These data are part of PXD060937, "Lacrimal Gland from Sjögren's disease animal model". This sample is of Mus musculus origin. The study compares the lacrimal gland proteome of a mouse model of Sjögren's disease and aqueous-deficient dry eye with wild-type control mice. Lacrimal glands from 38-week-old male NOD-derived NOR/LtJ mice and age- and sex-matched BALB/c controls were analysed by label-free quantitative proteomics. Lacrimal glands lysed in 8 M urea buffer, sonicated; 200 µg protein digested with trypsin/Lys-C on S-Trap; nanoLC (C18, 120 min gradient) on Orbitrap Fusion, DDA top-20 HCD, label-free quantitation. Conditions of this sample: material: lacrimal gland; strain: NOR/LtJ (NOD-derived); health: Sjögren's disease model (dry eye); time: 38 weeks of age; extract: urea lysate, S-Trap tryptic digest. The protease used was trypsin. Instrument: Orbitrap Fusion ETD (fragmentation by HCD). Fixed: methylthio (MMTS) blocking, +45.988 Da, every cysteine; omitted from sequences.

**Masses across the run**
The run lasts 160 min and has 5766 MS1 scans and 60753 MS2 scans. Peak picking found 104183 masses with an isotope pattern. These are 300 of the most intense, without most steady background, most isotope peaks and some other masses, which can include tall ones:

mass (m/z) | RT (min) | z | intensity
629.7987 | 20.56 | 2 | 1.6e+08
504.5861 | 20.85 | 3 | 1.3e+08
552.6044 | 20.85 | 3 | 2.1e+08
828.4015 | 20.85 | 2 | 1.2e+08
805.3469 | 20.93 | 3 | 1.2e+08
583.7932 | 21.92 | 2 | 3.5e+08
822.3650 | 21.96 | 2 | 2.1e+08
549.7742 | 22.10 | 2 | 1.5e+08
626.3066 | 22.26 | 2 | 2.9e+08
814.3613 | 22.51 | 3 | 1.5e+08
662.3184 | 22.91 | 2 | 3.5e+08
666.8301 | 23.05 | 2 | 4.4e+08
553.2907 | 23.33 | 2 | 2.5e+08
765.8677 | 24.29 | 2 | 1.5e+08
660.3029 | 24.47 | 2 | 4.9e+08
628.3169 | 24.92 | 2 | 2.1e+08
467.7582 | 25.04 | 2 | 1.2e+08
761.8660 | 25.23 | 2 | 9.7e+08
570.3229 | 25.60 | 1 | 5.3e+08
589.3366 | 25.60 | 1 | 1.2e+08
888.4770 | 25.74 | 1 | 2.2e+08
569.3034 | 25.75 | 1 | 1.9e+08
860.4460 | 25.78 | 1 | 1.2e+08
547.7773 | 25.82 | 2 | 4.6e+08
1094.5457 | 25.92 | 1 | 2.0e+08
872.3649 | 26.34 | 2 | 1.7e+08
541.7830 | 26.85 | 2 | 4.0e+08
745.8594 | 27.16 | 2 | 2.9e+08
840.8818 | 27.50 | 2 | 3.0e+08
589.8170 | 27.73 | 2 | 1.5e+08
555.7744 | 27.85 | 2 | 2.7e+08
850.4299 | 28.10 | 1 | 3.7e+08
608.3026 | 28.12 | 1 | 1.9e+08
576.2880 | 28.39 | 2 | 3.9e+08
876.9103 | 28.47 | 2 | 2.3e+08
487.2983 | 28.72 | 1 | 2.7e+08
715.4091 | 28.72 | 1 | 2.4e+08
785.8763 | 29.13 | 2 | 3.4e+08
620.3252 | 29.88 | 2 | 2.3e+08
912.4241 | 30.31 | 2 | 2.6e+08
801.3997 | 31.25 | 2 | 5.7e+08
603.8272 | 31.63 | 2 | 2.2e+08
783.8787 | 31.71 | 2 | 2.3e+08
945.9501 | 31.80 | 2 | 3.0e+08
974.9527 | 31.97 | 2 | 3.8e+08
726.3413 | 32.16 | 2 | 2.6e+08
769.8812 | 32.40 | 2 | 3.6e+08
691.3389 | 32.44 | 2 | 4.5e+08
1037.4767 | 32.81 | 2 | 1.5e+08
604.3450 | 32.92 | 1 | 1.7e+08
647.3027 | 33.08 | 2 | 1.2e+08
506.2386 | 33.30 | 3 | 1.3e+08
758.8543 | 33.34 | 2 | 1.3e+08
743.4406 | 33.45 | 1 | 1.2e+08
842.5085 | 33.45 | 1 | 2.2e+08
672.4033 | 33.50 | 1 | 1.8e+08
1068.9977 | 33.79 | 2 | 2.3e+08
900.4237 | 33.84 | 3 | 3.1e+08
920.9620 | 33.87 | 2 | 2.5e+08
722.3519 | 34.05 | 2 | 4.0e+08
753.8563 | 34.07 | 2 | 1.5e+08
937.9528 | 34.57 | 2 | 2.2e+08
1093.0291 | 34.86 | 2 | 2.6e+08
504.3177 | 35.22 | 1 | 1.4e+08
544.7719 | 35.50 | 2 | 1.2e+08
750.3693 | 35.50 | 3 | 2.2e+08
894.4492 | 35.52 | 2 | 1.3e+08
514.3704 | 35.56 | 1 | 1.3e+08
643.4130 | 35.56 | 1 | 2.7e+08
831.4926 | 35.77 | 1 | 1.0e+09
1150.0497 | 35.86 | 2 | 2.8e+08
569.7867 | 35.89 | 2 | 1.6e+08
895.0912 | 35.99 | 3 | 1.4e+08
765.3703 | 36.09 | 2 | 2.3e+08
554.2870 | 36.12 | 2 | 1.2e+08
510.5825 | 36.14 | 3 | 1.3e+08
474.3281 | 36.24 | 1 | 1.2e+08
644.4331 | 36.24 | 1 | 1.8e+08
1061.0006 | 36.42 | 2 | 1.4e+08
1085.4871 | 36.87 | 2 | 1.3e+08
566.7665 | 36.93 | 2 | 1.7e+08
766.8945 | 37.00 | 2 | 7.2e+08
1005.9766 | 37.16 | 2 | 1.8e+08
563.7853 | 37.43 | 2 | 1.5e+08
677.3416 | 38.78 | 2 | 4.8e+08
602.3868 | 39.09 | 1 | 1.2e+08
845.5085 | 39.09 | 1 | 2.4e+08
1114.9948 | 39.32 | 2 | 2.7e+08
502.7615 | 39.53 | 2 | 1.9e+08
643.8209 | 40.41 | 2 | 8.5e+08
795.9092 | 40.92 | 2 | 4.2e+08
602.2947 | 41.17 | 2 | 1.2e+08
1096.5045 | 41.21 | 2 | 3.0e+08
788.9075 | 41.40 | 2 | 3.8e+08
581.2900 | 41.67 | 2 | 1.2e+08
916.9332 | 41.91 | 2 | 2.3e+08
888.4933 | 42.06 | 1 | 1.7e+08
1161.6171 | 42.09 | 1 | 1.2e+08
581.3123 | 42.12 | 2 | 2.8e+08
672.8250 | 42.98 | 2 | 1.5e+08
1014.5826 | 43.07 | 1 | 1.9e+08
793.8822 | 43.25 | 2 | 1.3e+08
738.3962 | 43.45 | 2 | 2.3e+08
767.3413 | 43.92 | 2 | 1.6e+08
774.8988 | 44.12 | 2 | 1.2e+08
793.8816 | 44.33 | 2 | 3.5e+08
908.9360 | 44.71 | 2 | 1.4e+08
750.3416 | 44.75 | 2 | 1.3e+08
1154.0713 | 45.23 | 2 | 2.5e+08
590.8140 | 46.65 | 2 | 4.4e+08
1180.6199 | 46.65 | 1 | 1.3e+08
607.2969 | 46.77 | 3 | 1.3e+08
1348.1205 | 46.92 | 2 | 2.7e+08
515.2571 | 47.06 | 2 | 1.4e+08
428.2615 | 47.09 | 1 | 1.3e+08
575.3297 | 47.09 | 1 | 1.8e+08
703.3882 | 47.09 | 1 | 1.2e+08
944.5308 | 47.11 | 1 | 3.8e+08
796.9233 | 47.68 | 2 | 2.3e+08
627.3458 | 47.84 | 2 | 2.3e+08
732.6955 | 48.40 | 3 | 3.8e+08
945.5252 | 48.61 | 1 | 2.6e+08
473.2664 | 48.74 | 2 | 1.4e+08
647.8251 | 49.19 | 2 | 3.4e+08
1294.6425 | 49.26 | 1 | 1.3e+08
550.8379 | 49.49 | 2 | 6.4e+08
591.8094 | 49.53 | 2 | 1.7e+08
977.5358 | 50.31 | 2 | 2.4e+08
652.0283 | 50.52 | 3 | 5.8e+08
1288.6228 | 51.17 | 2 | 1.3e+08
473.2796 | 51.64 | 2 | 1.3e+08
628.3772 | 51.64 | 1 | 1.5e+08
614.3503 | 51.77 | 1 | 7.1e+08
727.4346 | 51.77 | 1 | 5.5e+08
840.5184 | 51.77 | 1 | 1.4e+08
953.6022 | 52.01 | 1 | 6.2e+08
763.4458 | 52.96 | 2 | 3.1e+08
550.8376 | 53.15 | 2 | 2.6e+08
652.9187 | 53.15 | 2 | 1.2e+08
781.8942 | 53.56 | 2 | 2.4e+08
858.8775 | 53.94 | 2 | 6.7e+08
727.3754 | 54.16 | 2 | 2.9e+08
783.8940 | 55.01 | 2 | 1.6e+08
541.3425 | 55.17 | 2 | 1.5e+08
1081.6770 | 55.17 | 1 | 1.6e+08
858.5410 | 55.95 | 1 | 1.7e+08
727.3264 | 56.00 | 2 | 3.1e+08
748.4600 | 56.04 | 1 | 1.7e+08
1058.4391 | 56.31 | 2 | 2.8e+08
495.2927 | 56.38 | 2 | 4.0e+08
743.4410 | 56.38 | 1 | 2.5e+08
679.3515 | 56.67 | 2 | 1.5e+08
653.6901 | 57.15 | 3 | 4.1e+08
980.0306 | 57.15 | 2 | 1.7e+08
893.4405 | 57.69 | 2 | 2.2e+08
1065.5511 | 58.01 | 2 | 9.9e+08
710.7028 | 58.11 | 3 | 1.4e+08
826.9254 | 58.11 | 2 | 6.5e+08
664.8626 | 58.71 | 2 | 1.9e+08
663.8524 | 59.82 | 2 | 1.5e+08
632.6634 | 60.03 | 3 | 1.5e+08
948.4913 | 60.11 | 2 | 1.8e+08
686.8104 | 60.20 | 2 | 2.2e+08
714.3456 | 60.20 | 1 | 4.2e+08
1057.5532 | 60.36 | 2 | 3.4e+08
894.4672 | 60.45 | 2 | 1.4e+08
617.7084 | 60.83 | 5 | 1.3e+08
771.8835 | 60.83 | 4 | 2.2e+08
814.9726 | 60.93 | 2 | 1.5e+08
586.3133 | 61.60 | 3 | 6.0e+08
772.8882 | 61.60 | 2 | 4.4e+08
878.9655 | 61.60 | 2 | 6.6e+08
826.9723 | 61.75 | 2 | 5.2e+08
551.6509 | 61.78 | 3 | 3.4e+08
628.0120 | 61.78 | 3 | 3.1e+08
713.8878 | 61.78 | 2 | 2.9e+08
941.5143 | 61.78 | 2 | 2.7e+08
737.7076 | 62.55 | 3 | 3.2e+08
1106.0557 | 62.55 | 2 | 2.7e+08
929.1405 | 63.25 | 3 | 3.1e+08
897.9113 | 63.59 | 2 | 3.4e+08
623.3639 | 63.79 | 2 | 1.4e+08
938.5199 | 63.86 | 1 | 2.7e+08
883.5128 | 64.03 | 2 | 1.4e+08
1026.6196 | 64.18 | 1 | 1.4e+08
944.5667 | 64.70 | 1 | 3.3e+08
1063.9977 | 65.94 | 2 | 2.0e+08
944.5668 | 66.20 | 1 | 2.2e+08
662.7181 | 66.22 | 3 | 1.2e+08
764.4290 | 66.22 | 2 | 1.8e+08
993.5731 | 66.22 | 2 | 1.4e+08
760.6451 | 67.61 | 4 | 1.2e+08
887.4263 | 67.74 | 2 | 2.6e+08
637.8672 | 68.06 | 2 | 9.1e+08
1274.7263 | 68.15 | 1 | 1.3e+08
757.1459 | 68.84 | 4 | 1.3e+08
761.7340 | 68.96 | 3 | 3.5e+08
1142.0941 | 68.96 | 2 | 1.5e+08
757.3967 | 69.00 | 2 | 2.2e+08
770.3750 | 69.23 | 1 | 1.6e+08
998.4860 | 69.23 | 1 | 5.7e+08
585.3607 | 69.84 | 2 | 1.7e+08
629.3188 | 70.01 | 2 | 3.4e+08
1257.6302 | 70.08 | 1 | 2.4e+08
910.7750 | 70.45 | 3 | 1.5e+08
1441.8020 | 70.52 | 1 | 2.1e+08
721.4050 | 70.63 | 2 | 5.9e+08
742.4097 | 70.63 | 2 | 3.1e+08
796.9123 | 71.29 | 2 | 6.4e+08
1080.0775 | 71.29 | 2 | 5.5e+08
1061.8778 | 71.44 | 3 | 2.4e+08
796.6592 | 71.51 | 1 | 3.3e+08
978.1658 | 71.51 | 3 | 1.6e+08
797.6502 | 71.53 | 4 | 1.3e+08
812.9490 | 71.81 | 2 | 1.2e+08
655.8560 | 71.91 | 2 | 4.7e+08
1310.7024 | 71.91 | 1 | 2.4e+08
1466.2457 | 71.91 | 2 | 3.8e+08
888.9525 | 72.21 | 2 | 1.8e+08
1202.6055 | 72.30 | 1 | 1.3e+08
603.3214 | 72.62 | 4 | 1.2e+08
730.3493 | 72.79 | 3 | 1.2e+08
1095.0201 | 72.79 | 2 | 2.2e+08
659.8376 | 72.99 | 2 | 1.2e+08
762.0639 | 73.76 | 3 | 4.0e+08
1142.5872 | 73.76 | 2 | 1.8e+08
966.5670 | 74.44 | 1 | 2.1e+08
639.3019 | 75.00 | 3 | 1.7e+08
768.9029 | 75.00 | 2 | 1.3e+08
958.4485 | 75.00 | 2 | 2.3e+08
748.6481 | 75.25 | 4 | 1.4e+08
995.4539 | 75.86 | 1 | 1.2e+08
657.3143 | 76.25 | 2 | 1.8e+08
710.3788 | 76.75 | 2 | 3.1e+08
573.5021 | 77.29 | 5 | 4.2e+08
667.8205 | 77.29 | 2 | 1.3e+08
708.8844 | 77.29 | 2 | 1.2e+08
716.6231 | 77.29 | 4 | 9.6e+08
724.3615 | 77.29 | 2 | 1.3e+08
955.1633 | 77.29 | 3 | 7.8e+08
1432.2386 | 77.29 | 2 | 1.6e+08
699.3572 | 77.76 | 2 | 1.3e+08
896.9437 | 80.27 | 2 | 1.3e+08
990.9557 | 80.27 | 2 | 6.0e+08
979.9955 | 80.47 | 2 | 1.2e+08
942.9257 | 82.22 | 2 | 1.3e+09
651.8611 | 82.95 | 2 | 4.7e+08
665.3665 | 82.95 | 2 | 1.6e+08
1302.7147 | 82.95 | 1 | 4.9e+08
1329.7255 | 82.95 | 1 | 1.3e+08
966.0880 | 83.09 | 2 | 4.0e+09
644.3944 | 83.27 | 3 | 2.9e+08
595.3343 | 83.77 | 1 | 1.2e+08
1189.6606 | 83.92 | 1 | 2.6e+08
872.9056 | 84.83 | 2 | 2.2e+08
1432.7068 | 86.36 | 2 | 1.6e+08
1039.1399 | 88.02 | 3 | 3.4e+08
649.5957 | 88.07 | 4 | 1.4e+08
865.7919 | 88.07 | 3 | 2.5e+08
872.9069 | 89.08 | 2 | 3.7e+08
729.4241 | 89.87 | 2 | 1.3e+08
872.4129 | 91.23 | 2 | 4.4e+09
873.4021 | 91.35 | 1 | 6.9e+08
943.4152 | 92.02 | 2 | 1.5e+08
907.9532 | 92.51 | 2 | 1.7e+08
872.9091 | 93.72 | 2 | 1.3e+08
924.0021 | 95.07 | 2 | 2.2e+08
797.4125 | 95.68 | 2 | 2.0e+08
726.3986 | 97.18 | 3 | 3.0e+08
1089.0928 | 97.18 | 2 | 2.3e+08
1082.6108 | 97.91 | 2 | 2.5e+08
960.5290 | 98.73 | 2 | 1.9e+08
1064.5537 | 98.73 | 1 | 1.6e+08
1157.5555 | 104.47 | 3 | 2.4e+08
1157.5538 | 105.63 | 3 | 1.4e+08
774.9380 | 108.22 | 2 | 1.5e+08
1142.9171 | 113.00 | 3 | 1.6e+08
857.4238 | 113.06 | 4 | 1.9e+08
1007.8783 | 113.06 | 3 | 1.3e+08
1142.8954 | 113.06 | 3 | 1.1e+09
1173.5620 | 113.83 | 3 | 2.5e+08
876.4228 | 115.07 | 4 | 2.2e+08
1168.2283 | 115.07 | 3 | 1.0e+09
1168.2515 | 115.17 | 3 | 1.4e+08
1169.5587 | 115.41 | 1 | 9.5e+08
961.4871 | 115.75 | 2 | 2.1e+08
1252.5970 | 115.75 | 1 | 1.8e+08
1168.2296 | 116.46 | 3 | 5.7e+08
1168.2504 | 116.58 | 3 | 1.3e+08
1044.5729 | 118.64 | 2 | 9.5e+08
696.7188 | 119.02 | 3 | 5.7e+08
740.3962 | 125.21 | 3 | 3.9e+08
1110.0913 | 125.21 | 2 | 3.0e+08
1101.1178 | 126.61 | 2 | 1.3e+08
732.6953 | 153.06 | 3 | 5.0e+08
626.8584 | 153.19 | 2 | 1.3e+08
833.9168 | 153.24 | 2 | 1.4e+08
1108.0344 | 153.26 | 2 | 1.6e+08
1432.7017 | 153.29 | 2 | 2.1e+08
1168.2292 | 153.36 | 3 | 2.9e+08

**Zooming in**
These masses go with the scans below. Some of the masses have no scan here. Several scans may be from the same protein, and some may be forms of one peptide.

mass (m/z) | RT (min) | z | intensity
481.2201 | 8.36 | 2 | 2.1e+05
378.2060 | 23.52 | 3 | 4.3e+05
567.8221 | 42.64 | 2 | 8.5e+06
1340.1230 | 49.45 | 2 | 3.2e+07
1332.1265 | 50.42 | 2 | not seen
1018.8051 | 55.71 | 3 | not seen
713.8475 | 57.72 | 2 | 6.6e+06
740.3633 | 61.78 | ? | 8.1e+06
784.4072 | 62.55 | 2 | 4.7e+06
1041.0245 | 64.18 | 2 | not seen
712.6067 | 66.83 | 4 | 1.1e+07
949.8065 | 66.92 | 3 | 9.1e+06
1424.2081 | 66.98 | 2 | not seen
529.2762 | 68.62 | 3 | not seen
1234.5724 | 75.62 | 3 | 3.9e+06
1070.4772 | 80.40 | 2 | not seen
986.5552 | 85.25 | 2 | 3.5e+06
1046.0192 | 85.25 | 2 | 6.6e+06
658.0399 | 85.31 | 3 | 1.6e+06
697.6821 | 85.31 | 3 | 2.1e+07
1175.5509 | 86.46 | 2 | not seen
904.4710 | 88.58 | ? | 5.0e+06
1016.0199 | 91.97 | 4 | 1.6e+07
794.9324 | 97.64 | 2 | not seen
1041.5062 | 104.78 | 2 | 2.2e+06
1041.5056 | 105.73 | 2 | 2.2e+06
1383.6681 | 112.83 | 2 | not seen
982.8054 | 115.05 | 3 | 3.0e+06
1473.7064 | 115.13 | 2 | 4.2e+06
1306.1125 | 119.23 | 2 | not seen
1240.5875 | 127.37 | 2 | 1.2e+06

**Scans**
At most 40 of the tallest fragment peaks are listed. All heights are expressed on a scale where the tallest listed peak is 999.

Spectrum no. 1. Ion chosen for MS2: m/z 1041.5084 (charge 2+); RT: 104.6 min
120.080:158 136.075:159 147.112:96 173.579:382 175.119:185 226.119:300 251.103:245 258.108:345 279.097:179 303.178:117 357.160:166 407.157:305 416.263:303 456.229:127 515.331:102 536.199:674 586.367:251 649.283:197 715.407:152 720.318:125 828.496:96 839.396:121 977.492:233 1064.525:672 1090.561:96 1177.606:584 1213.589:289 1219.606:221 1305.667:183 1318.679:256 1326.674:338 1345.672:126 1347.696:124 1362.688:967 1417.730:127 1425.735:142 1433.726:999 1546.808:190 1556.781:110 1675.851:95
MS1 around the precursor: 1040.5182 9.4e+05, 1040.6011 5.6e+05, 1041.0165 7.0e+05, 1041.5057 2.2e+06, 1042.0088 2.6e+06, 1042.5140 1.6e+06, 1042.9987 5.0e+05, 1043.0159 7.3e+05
Best candidate: DYQEIAGQLSCLEAVLQR (99%)
Source protein: Protein PML (Pml, Q60953)
Peak identities:
136.075	Y immonium
175.119	y1
251.103	a2
258.108	int QE
279.097	b2
303.178	y2
407.157	b3
416.263	y3
515.331	y4
536.199	b4
586.367	y5
649.283	b5
715.407	y6
720.318	b6
828.496	y7
977.492	y8
1064.525	y9
1177.606	y10
1305.667	y11
1345.672	y12-NH3
1362.688	y12
1433.726	y13
1546.808	y14
1675.851	y15
Likely interfering peptide: ATEPQMVLFNLYDDWLK (2+, m/z 1042.02): y1 147.112, y6 839.396, y9 1213.589, y10 1326.674, y11 1425.735, y12 1556.781

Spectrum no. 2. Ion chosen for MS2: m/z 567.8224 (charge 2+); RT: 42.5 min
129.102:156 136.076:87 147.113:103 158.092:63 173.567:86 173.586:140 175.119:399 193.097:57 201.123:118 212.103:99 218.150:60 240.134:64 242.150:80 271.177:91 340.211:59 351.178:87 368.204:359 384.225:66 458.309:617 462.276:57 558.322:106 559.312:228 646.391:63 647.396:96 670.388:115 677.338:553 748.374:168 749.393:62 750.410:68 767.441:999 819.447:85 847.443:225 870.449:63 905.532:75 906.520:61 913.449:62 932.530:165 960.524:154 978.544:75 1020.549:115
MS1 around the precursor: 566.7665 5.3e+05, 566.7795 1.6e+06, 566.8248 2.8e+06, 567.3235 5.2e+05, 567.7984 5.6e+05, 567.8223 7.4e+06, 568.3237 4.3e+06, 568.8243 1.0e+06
Best candidate: PNRPPDAVLR (99%)
Source protein: Peroxisomal multifunctional enzyme type 2 (Hsd17b4, P51660)
Peak identities:
158.092	y1-NH3
175.119	y1
212.103	b2
271.177	y2-NH3
340.211	a3
351.178	b3-NH3
368.204	b3
384.225	y7^2
458.309	y4
462.276	y8^2
559.312	precursor-NH3^2
670.388	y6
677.338	b6
748.374	b7
750.410	y7-NH3
767.441	y7
819.447	a8
847.443	b8
905.532	y8-H2O
906.520	y8-NH3
932.530	a9
960.524	b9

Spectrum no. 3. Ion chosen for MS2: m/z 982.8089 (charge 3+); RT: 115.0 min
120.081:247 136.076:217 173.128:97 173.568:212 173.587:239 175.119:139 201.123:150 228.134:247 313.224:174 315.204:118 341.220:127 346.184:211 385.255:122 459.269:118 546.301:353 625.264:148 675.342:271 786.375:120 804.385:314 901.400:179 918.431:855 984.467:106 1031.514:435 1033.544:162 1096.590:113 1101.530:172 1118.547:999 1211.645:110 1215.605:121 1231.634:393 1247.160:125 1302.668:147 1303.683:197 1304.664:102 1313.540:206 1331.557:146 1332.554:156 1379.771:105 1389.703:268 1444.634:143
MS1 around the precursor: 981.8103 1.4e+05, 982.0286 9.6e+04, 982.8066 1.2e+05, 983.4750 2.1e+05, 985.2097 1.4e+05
Best candidate: GFGYAEFEDLDSLLSALSLNEESLGNR (99%)
Source protein: Eukaryotic translation initiation factor 4B (Eif4b, Q8BGD9)
Peak identities:
120.081	F immonium
136.076	Y immonium
173.128	int SL-CO
175.119	y1
201.123	int SL
228.134	int LN
346.184	y3
459.269	y4
546.301	y5
625.264	b6
675.342	y6
786.375	y7-H2O
804.385	y7
901.400	y8-NH3
918.431	y8
1031.514	y9
1101.530	y10-NH3
1118.547	y10
1231.634	y11
1302.668	y12
1313.540	b12-H2O
1331.557	b12
1332.554	b12+i
1389.703	y13
1444.634	b13

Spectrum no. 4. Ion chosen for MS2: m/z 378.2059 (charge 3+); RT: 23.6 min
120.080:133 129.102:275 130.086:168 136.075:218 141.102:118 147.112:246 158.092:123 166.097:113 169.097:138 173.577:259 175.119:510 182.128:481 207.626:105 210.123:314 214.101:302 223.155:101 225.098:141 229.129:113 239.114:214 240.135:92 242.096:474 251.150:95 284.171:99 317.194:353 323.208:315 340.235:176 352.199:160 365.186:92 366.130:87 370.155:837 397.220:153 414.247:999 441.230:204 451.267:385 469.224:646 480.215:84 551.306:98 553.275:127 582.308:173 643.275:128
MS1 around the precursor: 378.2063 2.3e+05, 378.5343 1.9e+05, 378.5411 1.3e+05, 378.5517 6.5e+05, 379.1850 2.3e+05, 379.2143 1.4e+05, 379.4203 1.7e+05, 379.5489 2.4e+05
Best candidate: KKM[+15.9949]FIFM[+15.9949]R (99%)
Source protein: Vomeronasal 2, receptor 48 (Vmn2r48, E9Q5D8)
Peak identities:
120.080	F immonium
129.102	b2^2
158.092	y1-NH3
175.119	y1
340.235	b3-CH4SO
365.186	y5^2
397.220	b6-H2O^2
469.224	y3
551.306	b4
582.308	y4

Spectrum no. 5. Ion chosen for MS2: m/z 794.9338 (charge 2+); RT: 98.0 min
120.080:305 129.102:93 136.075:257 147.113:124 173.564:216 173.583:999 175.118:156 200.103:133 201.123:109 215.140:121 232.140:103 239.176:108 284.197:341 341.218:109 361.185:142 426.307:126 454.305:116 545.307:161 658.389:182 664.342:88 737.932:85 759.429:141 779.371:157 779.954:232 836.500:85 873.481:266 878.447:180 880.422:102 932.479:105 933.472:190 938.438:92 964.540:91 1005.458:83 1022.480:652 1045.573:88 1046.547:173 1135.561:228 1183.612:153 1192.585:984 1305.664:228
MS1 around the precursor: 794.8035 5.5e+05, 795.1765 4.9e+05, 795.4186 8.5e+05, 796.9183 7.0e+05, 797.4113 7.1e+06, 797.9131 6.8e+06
Best candidate: LGILGLCNTLAIEGR (99%)
Source protein: Peroxisomal multifunctional enzyme type 2 (Hsd17b4, P51660)
Peak identities:
175.118	y1
215.140	int TL
232.140	y2
284.197	b3
341.218	int GILG
361.185	y3
426.307	a5
454.305	b5
545.307	y5
658.389	y6
759.429	y7
873.481	y8
1005.458	y9-NH3
1022.480	y9
1135.561	y10
1192.585	y11
1305.664	y12

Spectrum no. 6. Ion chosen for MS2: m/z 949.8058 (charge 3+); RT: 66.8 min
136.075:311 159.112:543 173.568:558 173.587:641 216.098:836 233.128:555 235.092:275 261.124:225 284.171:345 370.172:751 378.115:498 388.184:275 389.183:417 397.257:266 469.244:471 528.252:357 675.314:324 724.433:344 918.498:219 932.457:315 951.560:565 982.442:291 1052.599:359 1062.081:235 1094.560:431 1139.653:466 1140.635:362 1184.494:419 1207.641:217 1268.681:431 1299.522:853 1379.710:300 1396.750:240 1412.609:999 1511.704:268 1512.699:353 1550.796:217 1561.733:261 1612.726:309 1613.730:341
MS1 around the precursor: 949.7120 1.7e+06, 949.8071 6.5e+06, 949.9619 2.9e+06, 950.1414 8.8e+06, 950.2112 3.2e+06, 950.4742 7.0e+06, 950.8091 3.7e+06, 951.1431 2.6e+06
Best candidate: ICDFSNASKPQTIQESTGGIVEVLHK (90%)
Source protein: Peroxisomal multifunctional enzyme type 2 (Hsd17b4, P51660)
Peak identities:
235.092	a2
284.171	y2
378.115	b3
397.257	y3
724.433	y6
918.498	y17^2
951.560	y9
1052.599	y10
1139.653	y11
1268.681	y12
1379.710	y13-NH3
1396.750	y13
1561.733	b14-H2O
Likely interfering peptide: NTATVLDSDGSYFMYSK (2+, m/z 949.93): b2 216.098, b4 388.184, y4 528.252, y5 675.314, y10 1184.494, y11 1299.522, y12 1412.609, y14 1612.726

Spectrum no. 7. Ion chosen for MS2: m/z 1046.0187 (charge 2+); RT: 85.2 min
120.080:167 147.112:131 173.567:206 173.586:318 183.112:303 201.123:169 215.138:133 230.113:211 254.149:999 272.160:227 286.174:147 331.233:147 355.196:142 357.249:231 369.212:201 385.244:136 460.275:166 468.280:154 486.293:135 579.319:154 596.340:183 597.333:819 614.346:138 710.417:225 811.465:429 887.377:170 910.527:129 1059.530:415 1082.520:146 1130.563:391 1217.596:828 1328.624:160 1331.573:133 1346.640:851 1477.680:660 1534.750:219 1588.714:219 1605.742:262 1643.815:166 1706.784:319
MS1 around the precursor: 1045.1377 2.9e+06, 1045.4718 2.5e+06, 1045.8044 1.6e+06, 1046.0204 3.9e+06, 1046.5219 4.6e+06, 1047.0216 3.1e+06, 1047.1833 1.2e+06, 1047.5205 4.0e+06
Best candidate: VTALTQMESACVTIHEALK (99%)
Source protein: Transmembrane emp24 domain-containing protein 3 (Tmed3, Q78IS1)
Peak identities:
147.112	y1
183.112	b2-H2O
201.123	b2
215.138	int LT
230.113	int TQ
254.149	b3-H2O
272.160	b3
286.174	int TAL
331.233	y3
357.249	a4
385.244	b4
460.275	y4
468.280	b5-H2O
486.293	b5
579.319	y5-H2O
596.340	b6-H2O
597.333	y5
614.346	b6
710.417	y6
811.465	y7
910.527	y8
1059.530	y9
1130.563	y10
1217.596	y11
1328.624	y12-H2O
1346.640	y12
1477.680	y13
1588.714	y14-NH3
1605.742	y14
1706.784	y15

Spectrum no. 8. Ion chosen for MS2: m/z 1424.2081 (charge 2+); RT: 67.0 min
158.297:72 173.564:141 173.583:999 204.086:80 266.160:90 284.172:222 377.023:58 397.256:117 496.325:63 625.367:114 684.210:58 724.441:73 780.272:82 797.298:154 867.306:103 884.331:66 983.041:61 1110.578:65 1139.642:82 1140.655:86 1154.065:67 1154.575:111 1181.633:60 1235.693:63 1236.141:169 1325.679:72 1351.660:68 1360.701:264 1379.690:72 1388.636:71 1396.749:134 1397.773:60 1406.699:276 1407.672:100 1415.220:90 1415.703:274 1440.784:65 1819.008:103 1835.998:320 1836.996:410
The same neutral mass as scan 6, in a different charge state and at about the same time. Recurring here: scan 6's y2, y3, y6, y11 and y13.
Best candidate: ICDFSNASKPQTIQESTGGIVEVLHK (90%)
Source protein: Peroxisomal multifunctional enzyme type 2 (Hsd17b4, P51660)
Peak identities:
266.160	y2-H2O
284.172	y2
397.256	y3
496.325	y4
625.367	y5
724.441	y6
780.272	b7-NH3
797.298	b7
867.306	b8-NH3
884.331	b8
1139.642	y11
1140.655	y11+i
1396.749	y13
1415.703	precursor-NH3^2
1835.998	y17
1836.996	y17+i

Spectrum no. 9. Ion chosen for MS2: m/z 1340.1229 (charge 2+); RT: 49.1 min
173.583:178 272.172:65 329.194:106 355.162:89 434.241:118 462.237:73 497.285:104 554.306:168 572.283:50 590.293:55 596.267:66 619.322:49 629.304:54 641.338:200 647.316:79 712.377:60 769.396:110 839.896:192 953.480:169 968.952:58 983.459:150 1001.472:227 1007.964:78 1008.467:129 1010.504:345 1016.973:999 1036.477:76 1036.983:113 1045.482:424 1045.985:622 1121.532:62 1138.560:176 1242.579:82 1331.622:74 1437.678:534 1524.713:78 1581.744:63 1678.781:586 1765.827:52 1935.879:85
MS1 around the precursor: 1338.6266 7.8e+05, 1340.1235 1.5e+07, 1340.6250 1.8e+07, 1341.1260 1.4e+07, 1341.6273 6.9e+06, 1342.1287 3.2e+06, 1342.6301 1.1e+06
Best candidate: GFSGLQGPP[+15.9949]GSPGSP[+15.9949]GEQGPSGASGPAGPR (70%); other (30%)
Source protein: Collagen alpha-1(I) chain (Col1a1, P11087), if the peptide is right
Peak identities:
272.172	y2
329.194	y3
355.162	int PP[+15.9949]GS
434.241	a5
462.237	b5
497.285	y5
554.306	y6
572.283	b6-H2O
590.293	b6
619.322	a7
629.304	b7-H2O
641.338	y7
647.316	b7
712.377	y8
769.396	y9
839.896	y19^2
953.480	y11
983.459	b11-H2O
1001.472	b11
1007.964	y23-H2O^2
1008.467	y23-NH3^2
1010.504	y12
1016.973	y23^2
1036.477	y24-H2O^2
1036.983	y24-H2O^2+i
1045.482	y24^2
1045.985	y24^2+i
1121.532	y13-NH3
1138.560	y13
1242.579	b14
1331.622	precursor-NH3^2
1437.678	y16
1524.713	y17
1581.744	y18
1678.781	y19
1765.827	y20
1935.879	y22

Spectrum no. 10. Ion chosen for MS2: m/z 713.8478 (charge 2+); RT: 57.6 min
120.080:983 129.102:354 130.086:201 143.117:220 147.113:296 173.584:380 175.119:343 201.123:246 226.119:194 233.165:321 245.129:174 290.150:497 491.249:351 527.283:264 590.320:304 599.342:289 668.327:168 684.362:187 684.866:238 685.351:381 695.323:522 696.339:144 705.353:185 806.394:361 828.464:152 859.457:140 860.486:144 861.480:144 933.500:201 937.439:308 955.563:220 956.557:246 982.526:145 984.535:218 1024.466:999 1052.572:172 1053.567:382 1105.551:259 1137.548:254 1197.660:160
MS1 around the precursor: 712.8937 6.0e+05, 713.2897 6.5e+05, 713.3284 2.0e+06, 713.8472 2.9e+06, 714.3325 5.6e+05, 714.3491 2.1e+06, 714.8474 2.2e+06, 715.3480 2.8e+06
Best candidate: AAFLSMTDVGTEGK (99%)
Source protein: Pulmonary surfactant-associated protein D (Sftpd, P50404)
Peak identities:
120.080	F immonium
129.102	y1-H2O
130.086	y1-NH3
147.113	y1
201.123	int LS
290.150	b3
491.249	y5
590.320	y6
705.353	y7
806.394	y8
937.439	y9
1024.466	y10
1137.548	y11

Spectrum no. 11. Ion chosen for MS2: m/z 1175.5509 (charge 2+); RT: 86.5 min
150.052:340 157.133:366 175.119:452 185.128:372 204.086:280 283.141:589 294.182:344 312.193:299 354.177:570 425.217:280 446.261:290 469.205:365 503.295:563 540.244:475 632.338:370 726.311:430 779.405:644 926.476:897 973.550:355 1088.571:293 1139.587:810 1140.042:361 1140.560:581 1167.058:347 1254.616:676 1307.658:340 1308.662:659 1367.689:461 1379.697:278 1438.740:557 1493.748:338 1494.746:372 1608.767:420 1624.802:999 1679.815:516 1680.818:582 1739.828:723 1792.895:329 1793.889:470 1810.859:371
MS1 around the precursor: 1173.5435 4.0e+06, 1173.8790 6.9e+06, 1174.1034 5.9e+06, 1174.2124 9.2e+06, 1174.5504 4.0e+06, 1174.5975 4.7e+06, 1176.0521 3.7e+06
Best candidate: APGQADAN[+0.9840]GEALDNVFFESLQR (99%)
Source protein: Protein PML (Pml, Q60953)
Peak identities:
157.133	int AL-CO
175.119	y1
185.128	int AL
283.141	int PGQ
354.177	b4
425.217	b5
469.205	int PGQAD
503.295	y4
540.244	b6
632.338	y5
726.311	b8
779.405	y6
926.476	y7
1139.587	y9
1140.042	y21^2
1254.616	y10
1367.689	y11
1438.740	y12
1624.802	y14
1739.828	y15
1810.859	y16

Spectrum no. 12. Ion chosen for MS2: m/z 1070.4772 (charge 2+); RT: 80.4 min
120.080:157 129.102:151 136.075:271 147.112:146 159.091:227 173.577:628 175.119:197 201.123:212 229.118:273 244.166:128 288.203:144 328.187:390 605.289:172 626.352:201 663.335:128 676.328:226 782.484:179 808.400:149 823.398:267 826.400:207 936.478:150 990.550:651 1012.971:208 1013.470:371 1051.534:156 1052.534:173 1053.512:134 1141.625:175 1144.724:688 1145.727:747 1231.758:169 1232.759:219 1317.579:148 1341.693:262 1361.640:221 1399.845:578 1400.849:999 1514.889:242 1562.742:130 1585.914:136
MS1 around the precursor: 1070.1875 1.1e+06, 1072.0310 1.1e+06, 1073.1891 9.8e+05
Best candidate: DPNDHTVCYLLFANQSEK (90%)
Source protein: NADH-cytochrome b5 reductase 3 (Cyb5r3, Q9DCN2)
Peak identities:
120.080	F immonium
129.102	y1-H2O
136.075	Y immonium
147.112	y1
605.289	y5
676.328	y6
823.398	y7
936.478	y8
1012.971	y17^2
1013.470	y17^2+i
1317.579	b11
1361.640	y11
Likely interfering peptide: DIVINANPASPPLSLLVLHR (2+, m/z 1070.12): y1 175.119, b2 229.118, b3 328.187, b6 626.352, y10 1144.724, y11 1231.758, y13 1399.845

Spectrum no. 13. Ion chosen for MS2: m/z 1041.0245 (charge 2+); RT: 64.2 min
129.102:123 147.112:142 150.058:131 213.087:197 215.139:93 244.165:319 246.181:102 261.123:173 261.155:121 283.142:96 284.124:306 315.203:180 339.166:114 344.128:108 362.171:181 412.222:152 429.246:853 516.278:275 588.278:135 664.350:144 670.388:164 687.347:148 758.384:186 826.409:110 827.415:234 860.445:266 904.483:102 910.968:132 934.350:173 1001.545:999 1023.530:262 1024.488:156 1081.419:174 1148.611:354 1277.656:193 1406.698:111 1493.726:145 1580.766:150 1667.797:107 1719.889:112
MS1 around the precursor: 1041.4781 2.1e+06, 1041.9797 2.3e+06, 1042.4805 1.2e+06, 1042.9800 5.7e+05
Best candidate: PYTPVSSDDDKGFVDLVVK (60%); other (40%)
Source protein: NADH-cytochrome b5 reductase 3 (Cyb5r3, Q9DCN2), if the peptide is right
Peak identities:
129.102	y1-H2O
147.112	y1
246.181	y2
261.123	b2
362.171	b3
860.445	y16^2
910.968	y17^2
1719.889	y16

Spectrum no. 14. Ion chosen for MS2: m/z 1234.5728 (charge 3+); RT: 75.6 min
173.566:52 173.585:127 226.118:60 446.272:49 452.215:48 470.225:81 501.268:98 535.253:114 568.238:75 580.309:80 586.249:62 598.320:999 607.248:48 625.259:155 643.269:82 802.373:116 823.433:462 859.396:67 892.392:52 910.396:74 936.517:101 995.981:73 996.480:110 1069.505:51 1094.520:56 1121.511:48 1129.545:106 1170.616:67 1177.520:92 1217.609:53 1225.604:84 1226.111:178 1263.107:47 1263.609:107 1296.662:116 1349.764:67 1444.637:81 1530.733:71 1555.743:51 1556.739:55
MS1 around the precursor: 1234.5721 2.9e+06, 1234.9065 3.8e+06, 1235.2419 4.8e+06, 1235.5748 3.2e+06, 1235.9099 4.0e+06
Best candidate: TGDSGPAGPP[+15.9949]GPP[+15.9949]GPP[+15.9949]GP[+15.9949]PGPPSGGYDFSFLPQPPQEK (20%); TGDSGPAGPP[+15.9949]GPP[+15.9949]GP[+15.9949]PGPP[+15.9949]GPPSGGYDFSFLPQPPQEK (20%); other (60%)
Source protein: Collagen alpha-1(I) chain (Col1a1, P11087), if the peptide is right
Peak identities for the first candidate:
226.118	int PQ
452.215	int PPQE
501.268	y4
535.253	int PP[+15.9949]GPP[+15.9949]G
568.238	b7-H2O
580.309	y5-H2O
586.249	b7
598.320	y5
625.259	b8-H2O
643.269	b8
823.433	y7
910.396	b11
936.517	y8
995.981	y18^2
996.480	y18^2+i
1129.545	y21^2
1170.616	y10
1177.520	b14
1263.107	y24^2
1263.609	y24^2+i
1444.637	b17

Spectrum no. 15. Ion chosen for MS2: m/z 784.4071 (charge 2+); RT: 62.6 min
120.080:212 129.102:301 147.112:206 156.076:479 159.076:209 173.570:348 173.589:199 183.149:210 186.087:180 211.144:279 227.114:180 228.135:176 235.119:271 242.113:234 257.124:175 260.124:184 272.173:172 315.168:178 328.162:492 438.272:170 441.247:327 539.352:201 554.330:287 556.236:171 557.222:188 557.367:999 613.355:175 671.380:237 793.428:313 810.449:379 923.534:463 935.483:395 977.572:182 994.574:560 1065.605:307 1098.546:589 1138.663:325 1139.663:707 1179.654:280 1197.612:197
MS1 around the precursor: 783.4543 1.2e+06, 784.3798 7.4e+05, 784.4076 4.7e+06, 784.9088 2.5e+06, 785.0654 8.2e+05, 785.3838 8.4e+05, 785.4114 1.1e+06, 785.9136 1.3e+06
Best candidate: SATENAAIQQLITAH (99%)
Source protein: Pulmonary surfactant-associated protein D (Sftpd, P50404)
Peak identities:
156.076	y1
159.076	b2
186.087	int NA
227.114	y2
242.113	b3-H2O
257.124	int QQ
260.124	b3
328.162	y3
441.247	y4
554.330	y5
556.236	b6-H2O
557.222	b6-NH3
793.428	y7-NH3
810.449	y7
923.534	y8
994.574	y9
1065.605	y10
1179.654	y11

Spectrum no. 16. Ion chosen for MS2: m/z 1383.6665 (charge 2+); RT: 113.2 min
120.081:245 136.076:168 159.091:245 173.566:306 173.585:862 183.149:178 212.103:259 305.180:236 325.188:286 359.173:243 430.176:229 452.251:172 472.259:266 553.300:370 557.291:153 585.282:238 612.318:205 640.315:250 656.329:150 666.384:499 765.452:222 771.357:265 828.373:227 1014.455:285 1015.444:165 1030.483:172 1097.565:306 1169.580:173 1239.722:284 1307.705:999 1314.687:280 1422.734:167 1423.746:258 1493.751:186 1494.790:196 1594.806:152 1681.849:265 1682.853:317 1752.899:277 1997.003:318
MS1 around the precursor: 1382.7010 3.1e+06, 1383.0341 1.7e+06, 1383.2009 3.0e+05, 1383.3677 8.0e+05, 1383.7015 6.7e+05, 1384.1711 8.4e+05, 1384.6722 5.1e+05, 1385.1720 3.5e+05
Best candidate: WENPLMGWASTADPLSNMVLTFSAK (99%)
Source protein: NADH dehydrogenase [ubiquinone] iron-sulfur protein 4, mitochondrial (Ndufs4, Q9CXZ1)
Peak identities:
120.081	F immonium
159.091	W immonium
212.103	int NP
305.180	y3
325.188	int NPL
430.176	b3
452.251	y4
553.300	y5
585.282	int PLMGW
612.318	a5
640.315	b5
666.384	y6
765.452	y7
771.357	b6
828.373	b7
1014.455	b8
1097.565	y10
1307.705	y12
1422.734	y13
1423.746	y13+i
1493.751	y14
1594.806	y15
1681.849	y16
1682.853	y16+i
1752.899	y17

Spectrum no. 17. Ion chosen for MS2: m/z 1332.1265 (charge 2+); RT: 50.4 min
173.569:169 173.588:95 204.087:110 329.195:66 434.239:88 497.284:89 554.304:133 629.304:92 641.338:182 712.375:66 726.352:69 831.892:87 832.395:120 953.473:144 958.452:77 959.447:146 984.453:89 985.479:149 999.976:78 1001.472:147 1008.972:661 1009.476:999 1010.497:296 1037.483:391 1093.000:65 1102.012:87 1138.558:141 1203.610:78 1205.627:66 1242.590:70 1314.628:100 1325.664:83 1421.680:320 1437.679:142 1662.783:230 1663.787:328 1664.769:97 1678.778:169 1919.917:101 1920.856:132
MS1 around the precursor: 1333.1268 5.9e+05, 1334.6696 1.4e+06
Best candidate: GFSGLQGPP[+15.9949]GSPGSPGEQGPSGASGPAGPR (35%); other (65%)
Source protein: Collagen alpha-1(I) chain (Col1a1, P11087), if the peptide is right
Peak identities:
329.195	y3
497.284	y5
554.304	y6
629.304	b7-H2O
641.338	y7
712.375	y8
726.352	b8-H2O
831.892	y19^2
832.395	y19^2+i
953.473	y11
984.453	b11-NH3
999.976	y23-H2O^2
1001.472	b11
1008.972	y23^2
1009.476	y23^2+i
1010.497	y12
1037.483	y24^2
1093.000	y25-NH3^2
1138.558	y13
1242.590	b14
1421.680	y16
1662.783	y19
1663.787	y19+i

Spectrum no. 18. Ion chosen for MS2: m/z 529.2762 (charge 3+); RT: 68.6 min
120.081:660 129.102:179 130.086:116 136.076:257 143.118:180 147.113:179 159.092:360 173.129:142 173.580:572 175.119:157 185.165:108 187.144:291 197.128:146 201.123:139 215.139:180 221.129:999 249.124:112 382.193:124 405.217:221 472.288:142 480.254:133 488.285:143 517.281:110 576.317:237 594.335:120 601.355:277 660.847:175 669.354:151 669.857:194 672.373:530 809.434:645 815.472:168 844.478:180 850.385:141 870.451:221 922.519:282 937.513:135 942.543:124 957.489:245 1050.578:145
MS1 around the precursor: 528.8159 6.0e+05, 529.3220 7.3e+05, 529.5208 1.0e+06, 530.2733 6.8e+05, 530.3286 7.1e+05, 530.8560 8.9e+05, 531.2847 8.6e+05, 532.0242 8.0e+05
Best candidate: TFWTQLHAELSPR (99%)
Source protein: Galactose-3-O-sulfotransferase 2 (Gal3st2, Q6XQH0)
Peak identities:
120.081	F immonium
159.092	W immonium
173.129	int LS-CO
175.119	y1
201.123	int LS
221.129	a2
249.124	b2
405.217	y7^2
472.288	y4
517.281	y9-NH3^2
576.317	y10^2
660.847	y11-NH3^2
669.354	y11^2
669.857	y11^2+i
672.373	y6
809.434	y7
922.519	y8
1050.578	y9

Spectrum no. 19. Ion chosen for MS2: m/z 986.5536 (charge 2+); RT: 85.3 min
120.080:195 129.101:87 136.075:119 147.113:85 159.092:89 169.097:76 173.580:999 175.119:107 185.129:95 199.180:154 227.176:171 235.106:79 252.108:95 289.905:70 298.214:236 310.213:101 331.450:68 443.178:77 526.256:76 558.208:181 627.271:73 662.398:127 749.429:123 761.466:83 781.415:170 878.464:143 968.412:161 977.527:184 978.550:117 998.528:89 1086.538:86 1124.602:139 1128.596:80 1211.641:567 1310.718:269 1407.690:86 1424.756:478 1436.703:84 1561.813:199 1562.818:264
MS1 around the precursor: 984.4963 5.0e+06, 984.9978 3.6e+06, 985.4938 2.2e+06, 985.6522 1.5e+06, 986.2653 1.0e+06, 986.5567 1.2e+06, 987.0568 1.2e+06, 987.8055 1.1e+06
Best candidate: LLALHNVSFVELLNAYR (99%)
Source protein: Protein PML (Pml, Q60953)
Peak identities:
120.080	F immonium
136.075	Y immonium
175.119	y1
185.129	int LA
199.180	a2
227.176	b2
235.106	int SF
252.108	int HN
298.214	b3
662.398	b6
749.429	y6
761.466	b7
781.415	y13^2
878.464	y7
977.527	y8
978.550	b9-NH3
1124.602	y9
1211.641	y10
1310.718	y11
1424.756	y12
1561.813	y13
1562.818	y13+i

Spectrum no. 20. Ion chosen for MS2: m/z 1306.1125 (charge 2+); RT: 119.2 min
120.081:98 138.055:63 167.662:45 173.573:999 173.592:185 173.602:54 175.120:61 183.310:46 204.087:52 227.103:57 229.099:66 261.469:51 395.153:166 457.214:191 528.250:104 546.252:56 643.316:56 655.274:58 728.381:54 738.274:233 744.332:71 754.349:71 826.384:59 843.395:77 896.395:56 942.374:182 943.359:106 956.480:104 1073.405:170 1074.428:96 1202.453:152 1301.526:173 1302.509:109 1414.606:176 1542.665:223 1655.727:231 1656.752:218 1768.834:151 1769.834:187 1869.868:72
Best candidate: APMLDESVIIQLVEMGFPMDACR (99%)
Source protein: a variant or close relative of Ubiquitin carboxyl-terminal hydrolase 5 (Usp5, P56399)
Peak identities:
120.081	F immonium
175.120	y1
395.153	y3
457.214	int PMLD
528.250	b5
738.274	y6
744.332	b7
843.395	b8
942.374	y8
956.480	b9
1073.405	y9
1202.453	y10
1301.526	y11
1414.606	y12
1542.665	y13
1655.727	y14
1768.834	y15
1769.834	y15+i

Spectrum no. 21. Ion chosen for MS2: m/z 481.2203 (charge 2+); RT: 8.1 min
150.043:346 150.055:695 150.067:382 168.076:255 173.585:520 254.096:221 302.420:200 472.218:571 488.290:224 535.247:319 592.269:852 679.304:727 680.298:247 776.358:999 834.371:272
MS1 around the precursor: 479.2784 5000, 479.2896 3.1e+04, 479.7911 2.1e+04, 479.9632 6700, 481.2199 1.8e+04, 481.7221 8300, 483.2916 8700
Best candidate: QGPSGSSGER (90%)
Source protein: Collagen alpha-1(I) chain (Col1a1, P11087)
Peak identities:
168.076	b2-H2O
472.218	precursor-H2O^2
535.247	y5
592.269	y6
679.304	y7
776.358	y8

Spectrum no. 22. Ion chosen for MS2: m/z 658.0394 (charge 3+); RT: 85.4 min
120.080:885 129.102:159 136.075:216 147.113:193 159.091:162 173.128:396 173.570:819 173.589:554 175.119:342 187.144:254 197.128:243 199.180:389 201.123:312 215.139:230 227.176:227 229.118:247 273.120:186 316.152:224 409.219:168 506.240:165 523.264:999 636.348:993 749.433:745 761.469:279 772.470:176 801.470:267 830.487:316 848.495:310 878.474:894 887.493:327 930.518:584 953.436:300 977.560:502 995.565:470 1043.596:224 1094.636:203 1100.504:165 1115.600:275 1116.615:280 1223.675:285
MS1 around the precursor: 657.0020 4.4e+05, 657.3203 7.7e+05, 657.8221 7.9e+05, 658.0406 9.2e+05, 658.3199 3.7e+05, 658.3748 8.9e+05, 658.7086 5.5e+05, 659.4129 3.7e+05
Same neutral mass as scan 19, at another charge and at about the same time. Recurring here: scan 19's b2, b7, y1, y6 and y7.
Best candidate: LLALHNVSFVELLNAYR (99%)
Source protein: Protein PML (Pml, Q60953)
Peak identities:
120.080	F immonium
136.075	Y immonium
175.119	y1
199.180	a2
201.123	int VE-CO
227.176	b2
229.118	int VE
409.219	y3
506.240	y4-NH3
523.264	y4
636.348	y5
749.433	y6
761.469	b7
830.487	b8-H2O
848.495	b8
878.474	y7
995.565	b9
1094.636	b10
1223.675	b11

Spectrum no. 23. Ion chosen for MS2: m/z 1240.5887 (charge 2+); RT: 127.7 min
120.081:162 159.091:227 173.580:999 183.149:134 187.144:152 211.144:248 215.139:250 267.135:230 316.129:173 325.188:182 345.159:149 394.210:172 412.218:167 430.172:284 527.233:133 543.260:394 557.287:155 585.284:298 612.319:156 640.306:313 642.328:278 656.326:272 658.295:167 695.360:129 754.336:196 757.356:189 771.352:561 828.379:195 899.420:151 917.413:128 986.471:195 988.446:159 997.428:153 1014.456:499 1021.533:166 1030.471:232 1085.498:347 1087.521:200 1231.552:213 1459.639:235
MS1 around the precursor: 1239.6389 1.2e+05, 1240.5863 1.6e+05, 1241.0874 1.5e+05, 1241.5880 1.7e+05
Against scan 16, this peptide measures about 286.16 Da lighter. Recurring here: scan 16's b3, b5, b6, b7 and b8. Shifted by that mass: scan 16's y12 to 1021.533 (y9 here).
Best candidate: WENPLMGWASTADPLSNMVLTF (90%)
Source protein: NADH dehydrogenase [ubiquinone] iron-sulfur protein 4, mitochondrial (Ndufs4, Q9CXZ1)
Peak identities:
120.081	F immonium
159.091	W immonium
183.149	int PL-CO
187.144	int LT-CO
211.144	int PL
215.139	int LT
267.135	y2
316.129	b2
325.188	int NPL
345.159	int WAS
412.218	int PLSN
430.172	b3
527.233	b4
543.260	int PLSNM
585.284	int PLMGW
612.319	a5
640.306	b5
642.328	int PLSNMV
656.326	int PLMGWA
754.336	b6-NH3
771.352	b6
828.379	b7
997.428	b8-NH3
1014.456	b8
1021.533	y9
1085.498	b9
1459.639	b13

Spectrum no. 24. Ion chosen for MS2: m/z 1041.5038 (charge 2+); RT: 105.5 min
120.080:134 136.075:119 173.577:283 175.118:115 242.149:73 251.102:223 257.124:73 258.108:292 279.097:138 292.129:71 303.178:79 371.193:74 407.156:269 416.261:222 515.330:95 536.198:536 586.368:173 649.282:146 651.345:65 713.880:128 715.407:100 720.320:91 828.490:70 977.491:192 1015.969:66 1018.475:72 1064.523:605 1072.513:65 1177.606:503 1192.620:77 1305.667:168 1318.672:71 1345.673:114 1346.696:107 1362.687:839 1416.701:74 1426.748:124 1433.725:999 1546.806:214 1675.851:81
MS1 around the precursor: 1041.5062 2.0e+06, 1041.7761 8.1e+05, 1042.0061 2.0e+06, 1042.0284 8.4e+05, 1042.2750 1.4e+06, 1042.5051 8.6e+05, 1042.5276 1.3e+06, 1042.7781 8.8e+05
The same precursor as scan 1. The peaks in common include scan 1's y8, y9, y10, y11, y12, y13, y14 and y15.
Best candidate: DYQEIAGQLSCLEAVLQR (99%)
Source protein: Protein PML (Pml, Q60953)
Peak identities:
136.075	Y immonium
175.118	y1
242.149	int QL
251.102	a2
257.124	int AGQ
258.108	int QE
279.097	b2
292.129	int YQ
303.178	y2
371.193	int QEI
407.156	b3
416.261	y3
515.330	y4
536.198	b4
586.368	y5
649.282	b5
715.407	y6
720.320	b6
828.490	y7
977.491	y8
1018.475	b9
1064.523	y9
1177.606	y10
1305.667	y11
1362.687	y12
1416.701	y13-NH3
1433.725	y13
1546.806	y14
1675.851	y15

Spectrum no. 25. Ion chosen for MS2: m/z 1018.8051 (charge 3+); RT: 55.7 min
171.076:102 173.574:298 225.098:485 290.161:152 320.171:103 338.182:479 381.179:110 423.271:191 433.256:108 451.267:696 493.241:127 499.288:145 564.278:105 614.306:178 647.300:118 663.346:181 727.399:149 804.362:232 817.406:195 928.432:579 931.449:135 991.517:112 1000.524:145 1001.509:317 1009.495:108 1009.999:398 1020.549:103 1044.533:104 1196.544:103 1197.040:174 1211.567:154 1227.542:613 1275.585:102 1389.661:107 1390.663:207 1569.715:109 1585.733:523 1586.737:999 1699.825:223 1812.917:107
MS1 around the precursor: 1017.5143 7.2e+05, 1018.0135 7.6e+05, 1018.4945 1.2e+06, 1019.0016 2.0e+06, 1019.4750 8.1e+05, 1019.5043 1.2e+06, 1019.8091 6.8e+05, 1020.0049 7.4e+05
Best candidate: GLP[+15.9949]GPPGAP[+15.9949]GPQGFQGPPGEP[+15.9949]GEP[+15.9949]GGSGPMGPR (25%); other (75%)
Source protein: Collagen alpha-1(I) chain (Col1a1, P11087), if the peptide is right
Peak identities:
381.179	int PPGE
493.241	int P[+15.9949]GPPGA
614.306	y6
663.346	b8
804.362	y17^2
928.432	y10
1196.544	y25^2
1197.040	y25^2+i
1227.542	y13
1390.663	b15

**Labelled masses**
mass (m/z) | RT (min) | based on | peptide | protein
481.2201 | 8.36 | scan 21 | QGPSGSSGER | Col1a1
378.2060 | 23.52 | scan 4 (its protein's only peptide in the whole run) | KKM[+15.9949]FIFM[+15.9949]R | Vmn2r48 (rests on one peptide)
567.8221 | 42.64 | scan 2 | PNRPPDAVLR | Hsd17b4
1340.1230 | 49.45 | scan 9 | GFSGLQGPP[+15.9949]GSPGSP[+15.9949]GEQGPSGASGPAGPR (uncertain) | Col1a1, if the peptide is right
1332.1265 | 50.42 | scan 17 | GFSGLQGPP[+15.9949]GSPGSPGEQGPSGASGPAGPR (only a guess) | Col1a1, if the peptide is right
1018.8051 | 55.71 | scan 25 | GLP[+15.9949]GPPGAP[+15.9949]GPQGFQGPPGEP[+15.9949]GEP[+15.9949]GGSGPMGPR (only a guess) | Col1a1, if the peptide is right
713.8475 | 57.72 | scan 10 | AAFLSMTDVGTEGK | Sftpd
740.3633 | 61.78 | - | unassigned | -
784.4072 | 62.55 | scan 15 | SATENAAIQQLITAH | Sftpd
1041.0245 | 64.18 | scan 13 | PYTPVSSDDDKGFVDLVVK (uncertain) | Cyb5r3, if the peptide is right
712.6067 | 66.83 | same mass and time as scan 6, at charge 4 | ICDFSNASKPQTIQESTGGIVEVLHK | Hsd17b4
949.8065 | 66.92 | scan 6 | ICDFSNASKPQTIQESTGGIVEVLHK | Hsd17b4
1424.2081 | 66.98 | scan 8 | ICDFSNASKPQTIQESTGGIVEVLHK | Hsd17b4
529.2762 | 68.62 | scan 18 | TFWTQLHAELSPR | Gal3st2
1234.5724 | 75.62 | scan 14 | TGDSGPAGPP[+15.9949]GPP[+15.9949]GPP[+15.9949]GP[+15.9949]PGPPSGGYDFSFLPQPPQEK (only a guess) | Col1a1, if the peptide is right
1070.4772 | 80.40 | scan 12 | DPNDHTVCYLLFANQSEK | Cyb5r3
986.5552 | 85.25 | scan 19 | LLALHNVSFVELLNAYR | Pml
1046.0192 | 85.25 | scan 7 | VTALTQMESACVTIHEALK | Tmed3
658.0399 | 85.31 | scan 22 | LLALHNVSFVELLNAYR | Pml
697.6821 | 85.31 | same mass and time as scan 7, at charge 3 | VTALTQMESACVTIHEALK | Tmed3
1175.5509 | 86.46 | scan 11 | APGQADAN[+0.9840]GEALDNVFFESLQR | Pml
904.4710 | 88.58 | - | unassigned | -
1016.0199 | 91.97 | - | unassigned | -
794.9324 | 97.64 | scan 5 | LGILGLCNTLAIEGR | Hsd17b4
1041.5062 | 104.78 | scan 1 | DYQEIAGQLSCLEAVLQR | Pml
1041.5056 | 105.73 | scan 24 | DYQEIAGQLSCLEAVLQR | Pml
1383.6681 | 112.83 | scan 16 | WENPLMGWASTADPLSNMVLTFSAK | Ndufs4
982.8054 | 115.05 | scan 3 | GFGYAEFEDLDSLLSALSLNEESLGNR | Eif4b
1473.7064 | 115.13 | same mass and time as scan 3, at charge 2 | GFGYAEFEDLDSLLSALSLNEESLGNR | Eif4b
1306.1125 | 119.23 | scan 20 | APMLDESVIIQLVEMGFPMDACR | a variant or close relative of Usp5
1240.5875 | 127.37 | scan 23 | WENPLMGWASTADPLSNMVLTF | Ndufs4

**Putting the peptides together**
- Scans 1, 11, 19, 22 and 24: 3 peptides of Protein PML (Pml, Q60953). These scans cover residues 98-119, 312-329 and 806-822 of its 885 residues.
- Scans 2, 5, 6 and 8: 3 peptides of Peroxisomal multifunctional enzyme type 2 (Hsd17b4, P51660). These scans cover residues 169-183, 276-301 and 484-493 of its 735 residues.
- Scans 10 and 15: 2 peptides of Pulmonary surfactant-associated protein D (Sftpd, P50404). These scans cover residues 292-306 and 309-322 of its 374 residues.
- Scans 16 and 23: 2 peptides of NADH dehydrogenase [ubiquinone] iron-sulfur protein 4, mitochondrial (Ndufs4, Q9CXZ1). These scans cover residues 107-131 of its 175 residues.